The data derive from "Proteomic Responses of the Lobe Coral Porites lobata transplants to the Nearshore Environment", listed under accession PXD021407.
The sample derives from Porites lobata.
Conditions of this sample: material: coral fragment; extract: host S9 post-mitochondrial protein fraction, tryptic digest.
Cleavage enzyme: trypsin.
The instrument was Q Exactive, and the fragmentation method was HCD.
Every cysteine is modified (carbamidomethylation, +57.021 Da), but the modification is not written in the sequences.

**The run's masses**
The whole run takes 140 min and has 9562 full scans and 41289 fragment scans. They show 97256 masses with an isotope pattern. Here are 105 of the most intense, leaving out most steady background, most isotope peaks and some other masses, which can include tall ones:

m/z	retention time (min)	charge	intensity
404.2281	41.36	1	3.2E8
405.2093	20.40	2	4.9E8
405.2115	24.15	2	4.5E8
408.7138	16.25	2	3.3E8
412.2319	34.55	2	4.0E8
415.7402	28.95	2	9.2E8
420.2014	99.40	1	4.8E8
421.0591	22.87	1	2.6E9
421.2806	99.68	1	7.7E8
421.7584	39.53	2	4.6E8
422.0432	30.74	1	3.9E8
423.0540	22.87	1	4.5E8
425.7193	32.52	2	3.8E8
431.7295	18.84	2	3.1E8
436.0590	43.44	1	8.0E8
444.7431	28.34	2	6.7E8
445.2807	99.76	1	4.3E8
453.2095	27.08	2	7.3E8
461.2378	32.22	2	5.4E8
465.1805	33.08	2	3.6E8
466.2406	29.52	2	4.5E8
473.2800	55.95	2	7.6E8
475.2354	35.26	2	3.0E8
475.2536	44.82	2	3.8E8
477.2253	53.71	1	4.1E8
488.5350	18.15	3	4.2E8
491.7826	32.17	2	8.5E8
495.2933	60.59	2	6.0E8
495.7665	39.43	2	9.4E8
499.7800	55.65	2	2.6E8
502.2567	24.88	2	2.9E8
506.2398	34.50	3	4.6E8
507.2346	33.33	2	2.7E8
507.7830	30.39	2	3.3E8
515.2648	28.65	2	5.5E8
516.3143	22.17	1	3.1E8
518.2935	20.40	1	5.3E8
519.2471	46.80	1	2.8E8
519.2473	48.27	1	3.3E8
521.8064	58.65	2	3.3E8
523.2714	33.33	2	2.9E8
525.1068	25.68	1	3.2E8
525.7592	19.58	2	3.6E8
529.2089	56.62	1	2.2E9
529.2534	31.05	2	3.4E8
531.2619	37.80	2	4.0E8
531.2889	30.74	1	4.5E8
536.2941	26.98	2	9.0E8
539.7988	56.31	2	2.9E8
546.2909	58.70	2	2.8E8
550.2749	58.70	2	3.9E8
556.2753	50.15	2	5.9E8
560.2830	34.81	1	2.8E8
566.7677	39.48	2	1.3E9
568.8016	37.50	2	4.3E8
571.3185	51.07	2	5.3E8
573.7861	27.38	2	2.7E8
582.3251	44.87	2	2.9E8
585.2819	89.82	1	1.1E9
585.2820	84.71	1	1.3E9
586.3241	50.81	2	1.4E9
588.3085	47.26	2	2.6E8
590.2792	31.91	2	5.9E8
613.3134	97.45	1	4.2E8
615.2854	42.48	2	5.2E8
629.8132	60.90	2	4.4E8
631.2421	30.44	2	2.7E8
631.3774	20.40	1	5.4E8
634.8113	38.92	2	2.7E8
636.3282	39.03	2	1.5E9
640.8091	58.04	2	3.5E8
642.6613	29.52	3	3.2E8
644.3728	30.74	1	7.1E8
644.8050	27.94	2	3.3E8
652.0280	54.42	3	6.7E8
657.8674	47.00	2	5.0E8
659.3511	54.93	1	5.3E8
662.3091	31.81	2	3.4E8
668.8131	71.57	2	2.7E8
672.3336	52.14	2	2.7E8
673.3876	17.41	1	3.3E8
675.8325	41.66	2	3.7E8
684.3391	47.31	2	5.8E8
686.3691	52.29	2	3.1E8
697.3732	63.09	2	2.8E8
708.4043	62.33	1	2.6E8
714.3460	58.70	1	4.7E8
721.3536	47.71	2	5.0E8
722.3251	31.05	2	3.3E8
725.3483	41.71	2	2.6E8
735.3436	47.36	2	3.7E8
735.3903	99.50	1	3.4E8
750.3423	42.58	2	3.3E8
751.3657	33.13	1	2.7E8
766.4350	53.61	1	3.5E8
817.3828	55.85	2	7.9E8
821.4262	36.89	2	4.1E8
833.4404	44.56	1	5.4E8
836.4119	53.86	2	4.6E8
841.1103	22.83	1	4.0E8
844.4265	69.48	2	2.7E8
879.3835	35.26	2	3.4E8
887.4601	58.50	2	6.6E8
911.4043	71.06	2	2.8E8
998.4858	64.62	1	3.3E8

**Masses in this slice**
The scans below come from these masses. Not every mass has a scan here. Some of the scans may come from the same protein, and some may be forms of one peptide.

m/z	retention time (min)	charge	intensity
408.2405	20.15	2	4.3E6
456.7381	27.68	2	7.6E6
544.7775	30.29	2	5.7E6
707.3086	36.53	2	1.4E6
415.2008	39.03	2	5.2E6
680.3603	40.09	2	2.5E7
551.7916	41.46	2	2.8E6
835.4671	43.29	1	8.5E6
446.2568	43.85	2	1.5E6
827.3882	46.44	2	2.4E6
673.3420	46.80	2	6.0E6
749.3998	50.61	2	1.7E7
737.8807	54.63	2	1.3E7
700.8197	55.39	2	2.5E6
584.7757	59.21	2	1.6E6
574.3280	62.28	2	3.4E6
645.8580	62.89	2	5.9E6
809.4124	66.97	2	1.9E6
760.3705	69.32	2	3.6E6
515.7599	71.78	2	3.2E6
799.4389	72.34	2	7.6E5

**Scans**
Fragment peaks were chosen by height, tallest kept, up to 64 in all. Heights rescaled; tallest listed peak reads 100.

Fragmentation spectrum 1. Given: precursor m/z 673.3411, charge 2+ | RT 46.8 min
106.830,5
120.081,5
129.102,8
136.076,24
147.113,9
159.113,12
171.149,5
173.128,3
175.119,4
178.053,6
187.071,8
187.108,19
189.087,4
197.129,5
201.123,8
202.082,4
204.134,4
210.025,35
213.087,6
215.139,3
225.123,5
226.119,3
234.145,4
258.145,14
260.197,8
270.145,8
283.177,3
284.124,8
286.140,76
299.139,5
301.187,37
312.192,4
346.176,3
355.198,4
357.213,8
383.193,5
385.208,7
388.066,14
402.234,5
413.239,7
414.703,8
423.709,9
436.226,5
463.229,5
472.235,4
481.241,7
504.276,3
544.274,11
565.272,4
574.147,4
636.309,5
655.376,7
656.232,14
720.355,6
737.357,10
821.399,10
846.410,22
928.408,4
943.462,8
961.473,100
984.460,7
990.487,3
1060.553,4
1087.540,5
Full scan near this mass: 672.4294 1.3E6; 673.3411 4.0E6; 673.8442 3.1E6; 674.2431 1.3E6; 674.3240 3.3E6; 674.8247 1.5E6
Fragment ions:
mz,ion
147.113,y1
234.145,y2
990.487,y8
1087.540,y9
544.274,y9^2
187.108,b2
258.145,b3
355.198,b4
129.102,y1-18
159.113,a2
136.076,immonium Y
First choice: SVAPDLYDHLSK via the M+1 peak - doubtful, 30%
From: Sugar phosphate phosphatase (PLOB_00029422, A0ABN8NYS5), if the peptide is right

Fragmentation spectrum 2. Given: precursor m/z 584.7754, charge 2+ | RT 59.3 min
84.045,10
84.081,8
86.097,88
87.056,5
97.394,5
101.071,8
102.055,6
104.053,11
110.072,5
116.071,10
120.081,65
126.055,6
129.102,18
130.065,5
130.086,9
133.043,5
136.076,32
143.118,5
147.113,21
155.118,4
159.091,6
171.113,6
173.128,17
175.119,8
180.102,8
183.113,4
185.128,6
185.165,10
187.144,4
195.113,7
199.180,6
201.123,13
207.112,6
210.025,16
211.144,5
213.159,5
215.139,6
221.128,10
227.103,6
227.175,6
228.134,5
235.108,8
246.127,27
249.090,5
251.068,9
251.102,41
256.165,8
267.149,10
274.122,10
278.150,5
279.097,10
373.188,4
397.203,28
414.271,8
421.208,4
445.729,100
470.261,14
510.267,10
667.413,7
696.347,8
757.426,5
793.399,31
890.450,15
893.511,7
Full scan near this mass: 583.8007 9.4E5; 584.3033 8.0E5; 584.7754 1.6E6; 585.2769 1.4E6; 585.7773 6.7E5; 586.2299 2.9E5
Fragment ions:
mz,ion
175.119,y1
510.267,y4
696.347,y5
793.399,y6
397.203,y6^2
890.450,y7
445.729,y7^2
279.097,b2
251.102,a2
136.076,immonium Y
159.091,immonium W
First choice: DYPPWTAYR - confident, 99%
From: Purple acid phosphatase (PLOB_00041404, A0ABN8PC85)

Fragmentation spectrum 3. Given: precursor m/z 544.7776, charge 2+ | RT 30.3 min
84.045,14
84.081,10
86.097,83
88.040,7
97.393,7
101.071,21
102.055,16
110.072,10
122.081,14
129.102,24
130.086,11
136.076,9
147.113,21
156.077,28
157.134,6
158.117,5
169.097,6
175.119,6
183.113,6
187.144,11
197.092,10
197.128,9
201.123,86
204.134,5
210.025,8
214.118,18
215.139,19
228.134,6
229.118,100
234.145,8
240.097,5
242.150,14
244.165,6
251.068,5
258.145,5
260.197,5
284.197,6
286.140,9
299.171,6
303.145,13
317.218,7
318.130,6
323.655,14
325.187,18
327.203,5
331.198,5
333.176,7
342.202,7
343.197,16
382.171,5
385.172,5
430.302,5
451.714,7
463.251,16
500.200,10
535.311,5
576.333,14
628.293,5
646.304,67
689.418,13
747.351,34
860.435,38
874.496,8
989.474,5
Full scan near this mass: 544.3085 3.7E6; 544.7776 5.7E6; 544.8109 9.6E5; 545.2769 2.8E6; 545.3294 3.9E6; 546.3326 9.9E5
Fragment ions:
mz,ion
147.113,y1
333.176,y3
646.304,y6
323.655,y6^2
747.351,y7
860.435,y8
989.474,y9
229.118,b2
342.202,b3
129.102,y1-18
130.086,y1-17
628.293,y6-18
201.123,a2
187.144,IT-28 internal
197.128,IT-18 internal
215.139,IT internal
286.140,TPS internal
385.172,PSEA internal
500.200,PSEAD internal
84.045,immonium E-18
84.081,immonium K-17
86.097,immonium L/I
88.040,immonium D
102.055,immonium E
First choice: VEITPSEADK - confident, 99%
From: ATP synthase subunit gamma (PLOB_00010090, A0ABN8NEV8)

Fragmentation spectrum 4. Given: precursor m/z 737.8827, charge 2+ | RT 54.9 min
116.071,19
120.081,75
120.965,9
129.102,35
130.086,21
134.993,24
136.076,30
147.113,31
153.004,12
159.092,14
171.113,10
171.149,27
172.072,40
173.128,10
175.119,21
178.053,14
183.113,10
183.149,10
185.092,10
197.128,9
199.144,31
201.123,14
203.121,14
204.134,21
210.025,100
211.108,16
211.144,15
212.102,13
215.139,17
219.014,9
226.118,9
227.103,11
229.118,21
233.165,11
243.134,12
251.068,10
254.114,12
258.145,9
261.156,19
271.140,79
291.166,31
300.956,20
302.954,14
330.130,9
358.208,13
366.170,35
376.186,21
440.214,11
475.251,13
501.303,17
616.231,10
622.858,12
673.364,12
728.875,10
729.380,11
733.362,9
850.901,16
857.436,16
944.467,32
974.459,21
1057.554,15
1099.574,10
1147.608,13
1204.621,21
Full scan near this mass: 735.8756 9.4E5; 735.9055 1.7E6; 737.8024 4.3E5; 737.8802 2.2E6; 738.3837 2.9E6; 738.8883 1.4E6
Fragment ions:
mz,ion
147.113,y1
204.134,y2
291.166,y3
501.303,y5
1099.574,y10
673.364,y12^2
229.118,b2
376.186,b3
974.459,b8
129.102,y1-18
130.086,y1-17
211.108,b2-18
366.170,b6-17^2
201.123,a2
728.875,precursor-18^2
258.145,LSG internal
120.081,immonium F
729.380,precursor-18^2 isotope
First choice: [Acetyl]-SVFSERPEPLSGK - confident, 99%
From: Sugar phosphate phosphatase (PLOB_00029422, A0ABN8NYS5)

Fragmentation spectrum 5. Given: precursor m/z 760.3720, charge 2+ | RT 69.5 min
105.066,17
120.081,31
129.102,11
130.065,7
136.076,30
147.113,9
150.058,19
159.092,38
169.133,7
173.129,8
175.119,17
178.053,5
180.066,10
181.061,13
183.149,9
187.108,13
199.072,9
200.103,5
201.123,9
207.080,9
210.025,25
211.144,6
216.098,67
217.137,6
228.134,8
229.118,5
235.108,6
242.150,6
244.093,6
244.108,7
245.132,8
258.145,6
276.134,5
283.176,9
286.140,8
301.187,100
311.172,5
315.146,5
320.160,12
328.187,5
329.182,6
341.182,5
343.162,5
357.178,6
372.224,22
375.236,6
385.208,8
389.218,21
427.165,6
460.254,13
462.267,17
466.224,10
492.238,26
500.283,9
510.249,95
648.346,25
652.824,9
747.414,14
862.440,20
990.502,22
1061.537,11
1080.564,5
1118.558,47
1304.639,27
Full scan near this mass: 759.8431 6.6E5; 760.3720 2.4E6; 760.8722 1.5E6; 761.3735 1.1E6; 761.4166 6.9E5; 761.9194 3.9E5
Fragment ions:
mz,ion
175.119,y1
375.236,y3
462.267,y4
648.346,y5
747.414,y6
862.440,y7
990.502,y8
1061.537,y9
1118.558,y10
1304.639,y11
652.824,y11^2
216.098,b2
199.072,b2-17
315.146,WGA internal
343.162,QDV internal
159.092,immonium W
First choice: SQWGAQDVWSSLR - confident, 99%
From: PurE domain-containing protein (PLOB_00032840, A0ABN8P379)

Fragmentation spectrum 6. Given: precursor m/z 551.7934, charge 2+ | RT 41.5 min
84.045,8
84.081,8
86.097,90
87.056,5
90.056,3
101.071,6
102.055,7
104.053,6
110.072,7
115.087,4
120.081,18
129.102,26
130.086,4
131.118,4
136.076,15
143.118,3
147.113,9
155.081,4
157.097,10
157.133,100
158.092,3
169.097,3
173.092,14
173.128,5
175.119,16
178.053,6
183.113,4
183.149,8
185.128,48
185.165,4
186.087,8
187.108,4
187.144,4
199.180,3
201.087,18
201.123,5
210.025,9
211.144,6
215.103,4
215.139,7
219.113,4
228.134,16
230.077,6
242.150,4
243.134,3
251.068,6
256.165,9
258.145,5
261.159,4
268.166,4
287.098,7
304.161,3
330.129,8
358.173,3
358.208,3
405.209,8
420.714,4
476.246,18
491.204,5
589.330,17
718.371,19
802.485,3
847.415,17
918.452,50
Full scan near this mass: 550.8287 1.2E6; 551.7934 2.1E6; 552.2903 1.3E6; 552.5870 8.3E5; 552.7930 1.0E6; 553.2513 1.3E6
Fragment ions:
mz,ion
175.119,y1
304.161,y2
405.209,y3
476.246,y4
589.330,y5
718.371,y6
847.415,y7
918.452,y8
185.128,b2
256.165,b3
158.092,y1-17
157.133,a2
155.081,AT-18 internal
173.092,AT internal
201.087,AE internal
215.139,EL-28 internal
243.134,EL internal
330.129,AEE internal
84.045,immonium E-18
86.097,immonium L/I
102.055,immonium E
First choice: AIAEELATER - confident, 98%
From: Hcy-binding domain-containing protein (PLOB_00033520, A0ABN8P4P9)

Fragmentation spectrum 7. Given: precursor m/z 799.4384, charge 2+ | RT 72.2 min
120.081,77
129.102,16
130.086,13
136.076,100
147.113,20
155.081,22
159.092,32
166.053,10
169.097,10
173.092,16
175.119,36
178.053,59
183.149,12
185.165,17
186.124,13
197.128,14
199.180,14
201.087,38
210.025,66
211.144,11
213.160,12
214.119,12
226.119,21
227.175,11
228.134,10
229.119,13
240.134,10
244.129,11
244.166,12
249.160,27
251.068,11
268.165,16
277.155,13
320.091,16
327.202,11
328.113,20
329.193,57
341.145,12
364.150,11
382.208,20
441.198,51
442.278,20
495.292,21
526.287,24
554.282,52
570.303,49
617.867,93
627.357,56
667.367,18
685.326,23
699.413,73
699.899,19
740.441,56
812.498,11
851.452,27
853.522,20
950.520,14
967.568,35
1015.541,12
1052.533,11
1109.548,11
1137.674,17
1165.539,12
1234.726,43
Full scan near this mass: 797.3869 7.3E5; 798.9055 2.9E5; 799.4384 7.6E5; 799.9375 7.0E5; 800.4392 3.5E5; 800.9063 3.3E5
Fragment ions:
mz,ion
175.119,y1
329.193,y3
442.278,y4
627.357,y6
740.441,y7
853.522,y8
967.568,y9
1137.674,y11
1234.726,y12
617.867,y12^2
201.087,b2
364.150,b3
173.092,a2
268.165,PGI internal
382.208,PGIN internal
495.292,PGINI internal
136.076,immonium Y
First choice: AEYPGINIIGQLPGR - confident, 99%
From: CUB domain-containing protein (PLOB_00038438, A0ABN8PAD0)

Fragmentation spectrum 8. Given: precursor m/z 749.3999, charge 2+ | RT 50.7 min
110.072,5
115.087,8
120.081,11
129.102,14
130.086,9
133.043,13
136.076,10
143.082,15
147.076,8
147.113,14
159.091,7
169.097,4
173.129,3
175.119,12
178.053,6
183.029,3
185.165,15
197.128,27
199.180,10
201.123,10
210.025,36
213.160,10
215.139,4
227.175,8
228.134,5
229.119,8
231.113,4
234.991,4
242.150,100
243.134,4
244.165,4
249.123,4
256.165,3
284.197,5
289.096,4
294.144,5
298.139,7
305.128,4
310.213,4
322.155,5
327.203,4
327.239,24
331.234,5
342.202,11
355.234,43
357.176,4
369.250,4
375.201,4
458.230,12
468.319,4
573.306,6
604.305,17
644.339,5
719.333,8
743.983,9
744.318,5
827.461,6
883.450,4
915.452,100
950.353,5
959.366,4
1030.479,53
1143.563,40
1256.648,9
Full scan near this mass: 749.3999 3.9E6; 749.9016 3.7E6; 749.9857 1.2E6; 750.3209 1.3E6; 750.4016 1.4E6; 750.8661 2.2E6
Fragment ions:
mz,ion
175.119,y1
375.201,y3
604.305,y5
719.333,y6
915.452,y8
458.230,y8^2
1030.479,y9
1143.563,y10
1256.648,y11
143.082,b2
242.150,b3
355.234,b4
468.319,b5
115.087,a2
327.239,a4
185.165,VI-28 internal
197.128,PV internal
199.180,II-28 internal
201.123,ID-28 internal
213.160,VI internal
227.175,II internal
229.119,ID internal
284.197,AVI internal
342.202,IID internal
First choice: AAVIIDPVDTQAER - confident, 99%
From: Metallo-beta-lactamase domain-containing protein (PLOB_00013004, A0ABN8R063)

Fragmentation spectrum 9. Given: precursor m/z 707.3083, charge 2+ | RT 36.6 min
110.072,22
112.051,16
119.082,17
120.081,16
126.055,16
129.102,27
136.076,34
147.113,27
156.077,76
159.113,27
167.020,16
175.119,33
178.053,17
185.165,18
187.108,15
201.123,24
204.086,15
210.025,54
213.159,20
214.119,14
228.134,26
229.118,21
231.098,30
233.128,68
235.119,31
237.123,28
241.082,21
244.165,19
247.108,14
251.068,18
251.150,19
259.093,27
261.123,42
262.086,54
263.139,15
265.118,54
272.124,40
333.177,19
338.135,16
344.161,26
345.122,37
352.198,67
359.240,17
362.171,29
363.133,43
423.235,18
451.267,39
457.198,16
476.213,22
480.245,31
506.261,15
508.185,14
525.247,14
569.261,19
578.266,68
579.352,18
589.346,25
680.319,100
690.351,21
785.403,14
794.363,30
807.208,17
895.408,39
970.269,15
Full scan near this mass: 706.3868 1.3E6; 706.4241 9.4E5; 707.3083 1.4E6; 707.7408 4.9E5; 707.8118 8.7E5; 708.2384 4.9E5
Fragment ions:
mz,ion
156.077,y1
352.198,y3
423.235,y4
680.319,y6
794.363,y7
895.408,y8
578.266,y10^2
259.093,b2
569.261,y10-18^2
241.082,b2-18
338.135,b3-18
231.098,a2
344.161,PYT-18 internal
362.171,PYT internal
476.213,PYTN internal
525.247,PCAPV internal
110.072,immonium H
136.076,immonium Y
First choice: EEPYTNPCAPVH - confident, 99%
From: Purple acid phosphatase (PLOB_00041404, A0ABN8PC85)

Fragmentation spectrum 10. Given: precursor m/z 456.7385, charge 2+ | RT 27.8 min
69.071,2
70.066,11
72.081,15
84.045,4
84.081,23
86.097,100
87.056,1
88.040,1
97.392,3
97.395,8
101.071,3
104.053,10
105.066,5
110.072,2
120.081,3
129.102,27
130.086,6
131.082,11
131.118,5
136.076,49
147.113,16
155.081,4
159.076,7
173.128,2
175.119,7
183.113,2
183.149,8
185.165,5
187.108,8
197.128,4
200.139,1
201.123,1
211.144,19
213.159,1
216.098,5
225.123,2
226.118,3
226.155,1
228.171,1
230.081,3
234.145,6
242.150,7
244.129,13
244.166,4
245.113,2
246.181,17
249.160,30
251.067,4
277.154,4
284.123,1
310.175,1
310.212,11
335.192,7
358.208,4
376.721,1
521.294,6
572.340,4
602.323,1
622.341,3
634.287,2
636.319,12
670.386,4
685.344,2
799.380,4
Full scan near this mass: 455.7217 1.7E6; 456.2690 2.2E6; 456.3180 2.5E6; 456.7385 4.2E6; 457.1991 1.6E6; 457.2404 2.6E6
Fragment ions:
mz,ion
147.113,y1
234.145,y2
335.192,y3
521.294,y5
636.319,y6
799.380,y7
277.154,b2
129.102,y1-18
130.086,y1-17
249.160,a2
173.128,VT-28 internal
183.113,VT-18 internal
187.108,SV internal
201.123,VT internal
72.081,immonium V
84.081,immonium K-17
86.097,immonium L/I
88.040,immonium D
136.076,immonium Y
First choice: LYDSVTSK - fairly confident, 90%
From: Metallo-beta-lactamase domain-containing protein (PLOB_00013004, A0ABN8R063)

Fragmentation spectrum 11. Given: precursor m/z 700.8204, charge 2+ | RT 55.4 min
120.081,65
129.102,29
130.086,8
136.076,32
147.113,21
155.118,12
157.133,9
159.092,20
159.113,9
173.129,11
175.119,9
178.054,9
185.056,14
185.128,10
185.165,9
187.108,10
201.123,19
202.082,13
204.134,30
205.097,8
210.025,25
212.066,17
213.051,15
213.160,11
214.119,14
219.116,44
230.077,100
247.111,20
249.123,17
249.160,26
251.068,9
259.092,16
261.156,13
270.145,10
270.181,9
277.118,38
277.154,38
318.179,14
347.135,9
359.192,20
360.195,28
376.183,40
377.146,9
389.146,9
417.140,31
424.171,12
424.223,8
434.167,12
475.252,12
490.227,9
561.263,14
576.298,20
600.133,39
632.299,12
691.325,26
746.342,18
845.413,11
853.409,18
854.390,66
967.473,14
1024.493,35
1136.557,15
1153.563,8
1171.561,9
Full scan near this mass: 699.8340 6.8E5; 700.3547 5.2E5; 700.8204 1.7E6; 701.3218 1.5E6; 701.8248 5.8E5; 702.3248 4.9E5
Fragment ions:
mz,ion
147.113,y1
204.134,y2
376.183,y4
475.252,y5
576.298,y6
691.325,y7
854.390,y8
967.473,y9
1024.493,y10
1171.561,y11
230.077,b2
377.146,b3
434.167,b4
129.102,y1-18
130.086,y1-17
187.108,y2-17
212.066,b2-18
213.051,b2-17
417.140,b4-17
202.082,a2
173.129,TV-28 internal
201.123,TV internal
205.097,FG internal
249.160,LY-28 internal
277.154,LY internal
318.179,FGL internal
120.081,immonium F
136.076,immonium Y
First choice: DNFGLYDTVGDGK - confident, 99%
From: EF-hand domain-containing protein (PLOB_00033740, A0ABN8P0W2)
Likely also present: LAWVGHDSSISVVNAANDNK (3+, m/z 699.68): b2 185.128, y2 261.156, y4 490.227, y5 561.263, y6 632.299, y7 746.342, y8 845.413, b11 1153.563

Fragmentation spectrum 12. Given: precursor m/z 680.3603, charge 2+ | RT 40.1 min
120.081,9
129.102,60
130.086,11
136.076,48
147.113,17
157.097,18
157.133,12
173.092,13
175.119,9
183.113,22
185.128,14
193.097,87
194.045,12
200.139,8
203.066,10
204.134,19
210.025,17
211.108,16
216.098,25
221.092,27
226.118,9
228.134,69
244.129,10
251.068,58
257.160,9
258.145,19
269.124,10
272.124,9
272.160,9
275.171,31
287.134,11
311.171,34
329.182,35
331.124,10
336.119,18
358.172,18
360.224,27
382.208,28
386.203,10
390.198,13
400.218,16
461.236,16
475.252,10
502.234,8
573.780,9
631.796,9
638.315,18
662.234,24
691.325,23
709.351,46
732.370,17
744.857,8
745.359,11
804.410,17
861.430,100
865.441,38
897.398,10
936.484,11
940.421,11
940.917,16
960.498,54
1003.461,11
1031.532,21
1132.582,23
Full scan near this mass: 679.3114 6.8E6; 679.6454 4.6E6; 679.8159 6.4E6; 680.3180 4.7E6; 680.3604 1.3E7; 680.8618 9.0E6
Fragment ions:
mz,ion
147.113,y1
275.171,y2
390.198,y3
461.236,y4
691.325,y6
804.410,y7
861.430,y8
960.498,y9
1031.532,y10
1132.582,y11
228.134,b2
329.182,b3
400.218,b4
129.102,y1-18
130.086,y1-17
257.160,y2-18
258.145,y2-17
211.108,b2-17
311.171,b3-18
382.208,b4-18
200.139,a2
269.124,NTA-18 internal
272.160,TAV internal
287.134,NTA internal
386.203,NTAV internal
First choice: LNTAVGLTEADQK - confident, 99%
From: PurE domain-containing protein (PLOB_00032840, A0ABN8P379)

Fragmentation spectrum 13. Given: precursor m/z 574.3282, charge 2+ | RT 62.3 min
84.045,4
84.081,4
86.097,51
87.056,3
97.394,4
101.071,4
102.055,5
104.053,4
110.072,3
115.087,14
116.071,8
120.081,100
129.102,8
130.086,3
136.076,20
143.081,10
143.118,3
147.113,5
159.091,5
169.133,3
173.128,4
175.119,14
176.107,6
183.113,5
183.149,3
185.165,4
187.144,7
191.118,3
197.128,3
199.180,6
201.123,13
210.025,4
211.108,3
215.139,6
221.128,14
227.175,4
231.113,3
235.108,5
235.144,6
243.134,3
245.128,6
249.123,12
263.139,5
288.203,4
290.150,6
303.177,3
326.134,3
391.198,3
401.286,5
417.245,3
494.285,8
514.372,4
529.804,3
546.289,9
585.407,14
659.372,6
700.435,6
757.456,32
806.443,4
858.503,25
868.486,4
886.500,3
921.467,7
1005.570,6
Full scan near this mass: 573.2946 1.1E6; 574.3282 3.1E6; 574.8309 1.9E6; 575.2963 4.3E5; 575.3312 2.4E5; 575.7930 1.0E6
Fragment ions:
mz,ion
175.119,y1
288.203,y2
401.286,y3
514.372,y4
585.407,y5
700.435,y6
757.456,y7
858.503,y8
1005.570,y9
143.081,b2
290.150,b3
391.198,b4
494.285,y9-18^2
529.804,y10-18^2
115.087,a2
199.180,LL-28 internal
221.128,FT-28 internal
227.175,LL internal
231.113,FT-18 internal
249.123,FT internal
86.097,immonium L/I
120.081,immonium F
First choice: AAFTGDALLIR - confident, 99%
From: Metallo-beta-lactamase domain-containing protein (PLOB_00013004, A0ABN8R063)

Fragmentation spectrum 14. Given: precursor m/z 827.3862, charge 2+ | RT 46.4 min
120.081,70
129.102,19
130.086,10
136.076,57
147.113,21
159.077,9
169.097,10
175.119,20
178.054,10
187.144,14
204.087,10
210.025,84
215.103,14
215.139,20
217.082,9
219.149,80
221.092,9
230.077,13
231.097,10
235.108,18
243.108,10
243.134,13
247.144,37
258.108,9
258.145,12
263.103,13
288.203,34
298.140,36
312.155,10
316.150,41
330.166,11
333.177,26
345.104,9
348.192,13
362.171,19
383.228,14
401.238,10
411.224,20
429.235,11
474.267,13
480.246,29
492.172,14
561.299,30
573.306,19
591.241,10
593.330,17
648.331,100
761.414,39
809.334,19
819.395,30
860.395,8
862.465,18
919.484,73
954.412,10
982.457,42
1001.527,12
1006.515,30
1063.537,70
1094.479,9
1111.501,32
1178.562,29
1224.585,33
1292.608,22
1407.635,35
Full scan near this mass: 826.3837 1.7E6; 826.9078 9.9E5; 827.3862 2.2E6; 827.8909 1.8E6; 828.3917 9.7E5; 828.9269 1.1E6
Fragment ions:
mz,ion
175.119,y1
288.203,y2
474.267,y4
561.299,y5
648.331,y6
761.414,y7
862.465,y8
919.484,y9
1006.515,y10
1063.537,y11
1178.562,y12
1292.608,y13
1407.635,y14
247.144,b2
362.171,b3
591.241,b5
219.149,a2
159.077,GT internal
187.144,TI-28 internal
215.139,TI internal
230.077,DN internal
235.108,FD-28 internal
243.134,EL internal
263.103,FD internal
345.104,DND internal
492.172,FDND internal
120.081,immonium F
First choice: VFDNDGSGTISSGELR - confident, 99%
From: EF-hand domain-containing protein (PLOB_00033740, A0ABN8P0W2)

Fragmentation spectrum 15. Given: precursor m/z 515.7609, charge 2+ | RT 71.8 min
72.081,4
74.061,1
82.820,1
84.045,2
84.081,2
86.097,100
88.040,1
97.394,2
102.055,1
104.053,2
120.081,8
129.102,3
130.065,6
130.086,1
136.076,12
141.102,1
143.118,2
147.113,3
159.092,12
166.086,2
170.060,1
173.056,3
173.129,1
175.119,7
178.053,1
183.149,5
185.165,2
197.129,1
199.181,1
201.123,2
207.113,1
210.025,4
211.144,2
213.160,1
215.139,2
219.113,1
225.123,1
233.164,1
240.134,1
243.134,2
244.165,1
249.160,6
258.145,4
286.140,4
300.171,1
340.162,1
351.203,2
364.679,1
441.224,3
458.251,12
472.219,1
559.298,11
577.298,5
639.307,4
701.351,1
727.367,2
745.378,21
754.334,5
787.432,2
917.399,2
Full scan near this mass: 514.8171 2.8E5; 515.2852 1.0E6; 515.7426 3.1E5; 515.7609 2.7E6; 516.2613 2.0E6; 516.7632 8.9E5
Fragment ions:
mz,ion
175.119,y1
458.251,y3
559.298,y4
745.378,y5
173.056,b2
286.140,b3
472.219,b4
441.224,y3-17
727.367,y5-18
364.679,y5-17^2
88.040,a1
258.145,a3
300.171,IW internal
74.061,immonium T
86.097,immonium L/I
159.092,immonium W
First choice: DGIWTPWR - leaning, 65%
From: Sulfatase N-terminal domain-containing protein (PLOB_00017039, A0ABN8RBN4), if the peptide is right

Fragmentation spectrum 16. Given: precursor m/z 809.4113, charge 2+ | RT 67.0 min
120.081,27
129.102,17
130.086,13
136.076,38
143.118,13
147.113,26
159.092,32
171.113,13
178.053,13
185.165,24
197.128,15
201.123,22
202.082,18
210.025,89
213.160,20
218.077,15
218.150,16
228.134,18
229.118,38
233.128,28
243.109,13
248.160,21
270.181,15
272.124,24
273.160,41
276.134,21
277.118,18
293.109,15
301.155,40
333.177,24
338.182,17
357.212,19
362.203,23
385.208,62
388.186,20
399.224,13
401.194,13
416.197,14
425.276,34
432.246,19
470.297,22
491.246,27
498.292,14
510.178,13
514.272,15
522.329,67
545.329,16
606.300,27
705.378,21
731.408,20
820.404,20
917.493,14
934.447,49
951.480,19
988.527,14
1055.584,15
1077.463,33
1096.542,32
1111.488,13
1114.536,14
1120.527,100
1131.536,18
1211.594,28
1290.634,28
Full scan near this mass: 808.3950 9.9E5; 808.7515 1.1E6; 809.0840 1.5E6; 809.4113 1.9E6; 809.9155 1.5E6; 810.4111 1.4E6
Fragment ions:
mz,ion
147.113,y1
248.160,y2
362.203,y3
491.246,y4
705.378,y6
820.404,y7
934.447,y8
1120.527,y9
1290.634,y11
229.118,b2
385.208,b4
498.292,b5
129.102,y1-18
130.086,y1-17
201.123,a2
357.212,a4
470.297,a5
270.181,VGI internal
272.124,DVG internal
159.092,immonium W
First choice: LDVGIWNDTIENTK - confident, 99%
From: Sugar phosphate phosphatase (PLOB_00029422, A0ABN8NYS5)

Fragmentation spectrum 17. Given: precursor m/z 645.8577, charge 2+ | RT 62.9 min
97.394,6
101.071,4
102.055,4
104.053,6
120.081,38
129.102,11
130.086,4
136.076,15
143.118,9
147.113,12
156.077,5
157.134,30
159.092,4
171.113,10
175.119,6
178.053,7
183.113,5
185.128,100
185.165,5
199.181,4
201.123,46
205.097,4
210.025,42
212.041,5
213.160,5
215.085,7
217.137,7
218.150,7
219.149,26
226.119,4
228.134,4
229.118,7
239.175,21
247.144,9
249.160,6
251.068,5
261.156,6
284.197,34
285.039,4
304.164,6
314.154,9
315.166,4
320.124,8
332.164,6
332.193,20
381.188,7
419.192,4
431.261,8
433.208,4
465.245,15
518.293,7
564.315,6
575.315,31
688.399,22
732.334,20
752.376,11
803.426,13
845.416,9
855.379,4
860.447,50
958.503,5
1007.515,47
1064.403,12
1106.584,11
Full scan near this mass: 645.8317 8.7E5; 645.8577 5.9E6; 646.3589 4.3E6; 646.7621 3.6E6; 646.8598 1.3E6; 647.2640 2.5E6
Fragment ions:
mz,ion
147.113,y1
218.150,y2
332.193,y3
518.293,y5
575.315,y6
688.399,y7
803.426,y8
1007.515,y10
1106.584,y11
185.128,b2
284.197,b3
431.261,b4
860.447,b9
129.102,y1-18
130.086,y1-17
201.123,y2-17
315.166,y3-17
157.134,a2
143.118,AV-28 internal
171.113,AV internal
205.097,FG internal
219.149,VF-28 internal
229.118,DL internal
247.144,VF internal
304.164,VFG internal
320.124,FGD internal
419.192,VFGD internal
433.208,FGDL internal
120.081,immonium F
First choice: LAVFGDLGSVNAK - confident, 99%
From: Purple acid phosphatase (PLOB_00041404, A0ABN8PC85)

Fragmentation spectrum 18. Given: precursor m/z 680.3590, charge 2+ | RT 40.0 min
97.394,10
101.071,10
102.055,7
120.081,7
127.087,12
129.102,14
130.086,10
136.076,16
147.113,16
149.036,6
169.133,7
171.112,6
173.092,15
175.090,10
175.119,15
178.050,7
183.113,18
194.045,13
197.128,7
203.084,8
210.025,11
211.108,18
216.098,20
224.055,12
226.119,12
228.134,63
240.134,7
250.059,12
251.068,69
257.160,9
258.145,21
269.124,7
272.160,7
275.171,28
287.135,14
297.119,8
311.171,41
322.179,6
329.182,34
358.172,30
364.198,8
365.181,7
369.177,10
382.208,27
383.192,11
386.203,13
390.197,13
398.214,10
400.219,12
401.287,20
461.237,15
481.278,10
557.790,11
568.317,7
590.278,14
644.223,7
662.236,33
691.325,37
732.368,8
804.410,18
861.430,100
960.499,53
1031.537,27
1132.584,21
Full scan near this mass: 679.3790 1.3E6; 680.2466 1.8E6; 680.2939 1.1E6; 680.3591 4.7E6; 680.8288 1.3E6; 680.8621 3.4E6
Same precursor as scan 12 and at about the same time. Shared peaks include scan 12's y3, y4, y6, y7, y8, y9, y10 and y11.
Fragment ions:
mz,ion
147.113,y1
275.171,y2
390.197,y3
461.237,y4
590.278,y5
691.325,y6
804.410,y7
861.430,y8
960.499,y9
1031.537,y10
1132.584,y11
228.134,b2
329.182,b3
400.219,b4
129.102,y1-18
130.086,y1-17
257.160,y2-18
258.145,y2-17
557.790,y11-18^2
211.108,b2-17
311.171,b3-18
382.208,b4-18
383.192,b4-17
481.278,b5-18
171.112,AV internal
173.092,TA internal
216.098,NT internal
269.124,NTA-18 internal
272.160,TAV internal
287.135,NTA internal
386.203,NTAV internal
101.071,immonium Q
102.055,immonium E
First choice: LNTAVGLTEADQK - confident, 99%
From: PurE domain-containing protein (PLOB_00032840, A0ABN8P379)

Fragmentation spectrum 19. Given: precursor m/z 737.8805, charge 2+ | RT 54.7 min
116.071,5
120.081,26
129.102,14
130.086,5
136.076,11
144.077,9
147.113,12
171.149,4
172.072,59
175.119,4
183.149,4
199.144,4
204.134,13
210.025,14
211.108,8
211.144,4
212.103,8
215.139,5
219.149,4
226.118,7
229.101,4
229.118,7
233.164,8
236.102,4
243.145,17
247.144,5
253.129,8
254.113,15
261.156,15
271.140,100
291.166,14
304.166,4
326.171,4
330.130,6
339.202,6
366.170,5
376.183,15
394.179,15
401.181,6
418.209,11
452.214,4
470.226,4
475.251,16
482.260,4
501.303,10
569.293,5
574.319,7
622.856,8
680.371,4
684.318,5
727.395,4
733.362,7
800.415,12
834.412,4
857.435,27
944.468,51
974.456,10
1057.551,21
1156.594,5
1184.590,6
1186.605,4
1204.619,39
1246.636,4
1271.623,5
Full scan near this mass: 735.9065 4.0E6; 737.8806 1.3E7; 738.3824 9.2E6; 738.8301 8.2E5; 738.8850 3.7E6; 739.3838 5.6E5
The same precursor as scan 4 and at about the same time. Shared peaks include scan 4's b2, b3, b8, y1, y2, y3 and y5.
Fragment ions:
mz,ion
147.113,y1
204.134,y2
291.166,y3
501.303,y5
727.395,y7
1246.636,y11
229.118,b2
376.183,b3
974.456,b8
1184.590,b10
1271.623,b11
129.102,y1-18
130.086,y1-17
211.108,b2-18
366.170,b6-17^2
1156.594,a10
120.081,immonium F
First choice: [Acetyl]-SVFSERPEPLSGK - confident, 99%
From: Sugar phosphate phosphatase (PLOB_00029422, A0ABN8NYS5)

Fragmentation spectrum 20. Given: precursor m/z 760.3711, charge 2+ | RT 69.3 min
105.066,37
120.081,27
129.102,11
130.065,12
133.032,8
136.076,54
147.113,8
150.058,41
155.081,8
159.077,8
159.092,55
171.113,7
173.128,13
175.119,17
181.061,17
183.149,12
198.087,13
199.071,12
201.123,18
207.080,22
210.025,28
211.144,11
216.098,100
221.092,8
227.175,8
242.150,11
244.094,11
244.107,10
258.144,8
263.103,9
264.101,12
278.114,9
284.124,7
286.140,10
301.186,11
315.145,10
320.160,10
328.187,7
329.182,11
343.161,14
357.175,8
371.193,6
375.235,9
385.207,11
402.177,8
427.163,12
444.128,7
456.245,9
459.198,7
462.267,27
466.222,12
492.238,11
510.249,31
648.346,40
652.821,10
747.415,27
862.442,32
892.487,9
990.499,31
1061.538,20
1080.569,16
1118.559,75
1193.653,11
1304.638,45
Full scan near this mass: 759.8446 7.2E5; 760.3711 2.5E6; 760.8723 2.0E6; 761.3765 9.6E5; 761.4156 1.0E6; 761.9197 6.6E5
Same precursor as scan 5 and at about the same time. The peaks in common include scan 5's y5, y6, y7, y8, y9, y10, y11 and y11^2.
Fragment ions:
mz,ion
175.119,y1
375.235,y3
462.267,y4
648.346,y5
747.415,y6
862.442,y7
990.499,y8
1061.538,y9
1118.559,y10
1304.638,y11
652.821,y11^2
216.098,b2
402.177,b3
459.198,b4
198.087,b2-18
199.071,b2-17
173.128,SL-28 internal
201.123,SL internal
244.094,QD internal
244.107,WG internal
315.145,QW internal
343.161,QDV internal
159.092,immonium W
First choice: SQWGAQDVWSSLR - confident, 99%
From: PurE domain-containing protein (PLOB_00032840, A0ABN8P379)

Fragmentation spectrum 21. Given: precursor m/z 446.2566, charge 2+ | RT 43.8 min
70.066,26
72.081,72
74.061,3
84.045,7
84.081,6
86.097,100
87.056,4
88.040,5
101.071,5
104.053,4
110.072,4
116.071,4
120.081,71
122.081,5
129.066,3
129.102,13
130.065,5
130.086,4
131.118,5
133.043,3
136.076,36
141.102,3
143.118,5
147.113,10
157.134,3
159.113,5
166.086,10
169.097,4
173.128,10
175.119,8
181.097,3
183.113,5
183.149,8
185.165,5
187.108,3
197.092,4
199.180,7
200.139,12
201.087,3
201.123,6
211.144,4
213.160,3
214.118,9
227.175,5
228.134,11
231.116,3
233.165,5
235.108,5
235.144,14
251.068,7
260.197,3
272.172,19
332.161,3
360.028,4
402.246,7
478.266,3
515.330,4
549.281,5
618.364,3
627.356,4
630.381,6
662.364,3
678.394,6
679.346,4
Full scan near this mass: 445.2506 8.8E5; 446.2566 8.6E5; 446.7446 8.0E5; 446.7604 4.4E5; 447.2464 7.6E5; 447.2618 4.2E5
Fragment ions:
mz,ion
175.119,y1
402.246,y3
515.330,y4
678.394,y5
214.118,b2
197.092,b2-17
72.081,immonium V
86.097,immonium L/I
87.056,immonium N
136.076,immonium Y
First choice: VNYLLNR - fairly confident, 90%
From: PB1 domain-containing protein (PLOB_00045297, A0ABN8PR82)

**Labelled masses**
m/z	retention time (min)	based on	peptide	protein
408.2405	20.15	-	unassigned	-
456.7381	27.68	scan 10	LYDSVTSK	Metallo-beta-lactamase domain-containing protein (A0ABN8R063)
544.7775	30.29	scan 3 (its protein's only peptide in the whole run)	VEITPSEADK	ATP synthase subunit gamma (A0ABN8NEV8) (rests on one peptide)
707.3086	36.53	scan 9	EEPYTNPCAPVH	Purple acid phosphatase (A0ABN8PC85)
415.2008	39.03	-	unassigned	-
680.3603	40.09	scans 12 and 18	LNTAVGLTEADQK	PurE domain-containing protein (A0ABN8P379)
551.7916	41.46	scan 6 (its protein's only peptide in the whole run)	AIAEELATER	Hcy-binding domain-containing protein (A0ABN8P4P9) (rests on one peptide)
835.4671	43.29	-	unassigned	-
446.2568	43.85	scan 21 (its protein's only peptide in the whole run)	VNYLLNR	PB1 domain-containing protein (A0ABN8PR82) (rests on one peptide)
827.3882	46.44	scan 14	VFDNDGSGTISSGELR	EF-hand domain-containing protein (A0ABN8P0W2)
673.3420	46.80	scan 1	SVAPDLYDHLSK via the M+1 peak (only a guess)	Sugar phosphate phosphatase (A0ABN8NYS5), if the peptide is right
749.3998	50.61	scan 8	AAVIIDPVDTQAER	Metallo-beta-lactamase domain-containing protein (A0ABN8R063)
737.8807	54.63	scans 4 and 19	[Acetyl]-SVFSERPEPLSGK	Sugar phosphate phosphatase (A0ABN8NYS5)
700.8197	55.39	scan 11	DNFGLYDTVGDGK	EF-hand domain-containing protein (A0ABN8P0W2)
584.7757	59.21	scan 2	DYPPWTAYR	Purple acid phosphatase (A0ABN8PC85)
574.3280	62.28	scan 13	AAFTGDALLIR	Metallo-beta-lactamase domain-containing protein (A0ABN8R063)
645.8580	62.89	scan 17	LAVFGDLGSVNAK	Purple acid phosphatase (A0ABN8PC85)
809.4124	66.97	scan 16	LDVGIWNDTIENTK	Sugar phosphate phosphatase (A0ABN8NYS5)
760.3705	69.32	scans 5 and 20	SQWGAQDVWSSLR	PurE domain-containing protein (A0ABN8P379)
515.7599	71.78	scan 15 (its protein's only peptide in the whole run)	DGIWTPWR (uncertain)	Sulfatase N-terminal domain-containing protein (A0ABN8RBN4), if the peptide is right (rests on one peptide)
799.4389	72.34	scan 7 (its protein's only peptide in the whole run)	AEYPGINIIGQLPGR	CUB domain-containing protein (A0ABN8PAD0) (rests on one peptide)

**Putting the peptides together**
- Scans 2, 9 and 17: 3 peptides of Purple acid phosphatase (PLOB_00041404, A0ABN8PC85). These scans cover residues 131-143, 352-363 and 381-389 of its 439 residues.
- Scans 4, 16 and 19: 2 peptides of Sugar phosphate phosphatase (PLOB_00029422, A0ABN8NYS5). These scans cover residues 2-14 and 86-99 of its 438 residues. Scan 1 may belong here too.
- Scans 5, 12, 18 and 20: 2 peptides of PurE domain-containing protein (PLOB_00032840, A0ABN8P379). These scans cover residues 352-364 and 404-416 of its 420 residues.
- Scans 8, 10 and 13: 3 peptides of Metallo-beta-lactamase domain-containing protein (PLOB_00013004, A0ABN8R063). These scans cover residues 32-45, 146-156 and 171-178 of its 258 residues.
- Scans 11 and 14: 2 peptides of EF-hand domain-containing protein (PLOB_00033740, A0ABN8P0W2). These scans cover residues 15-27 and 94-109 of its 150 residues.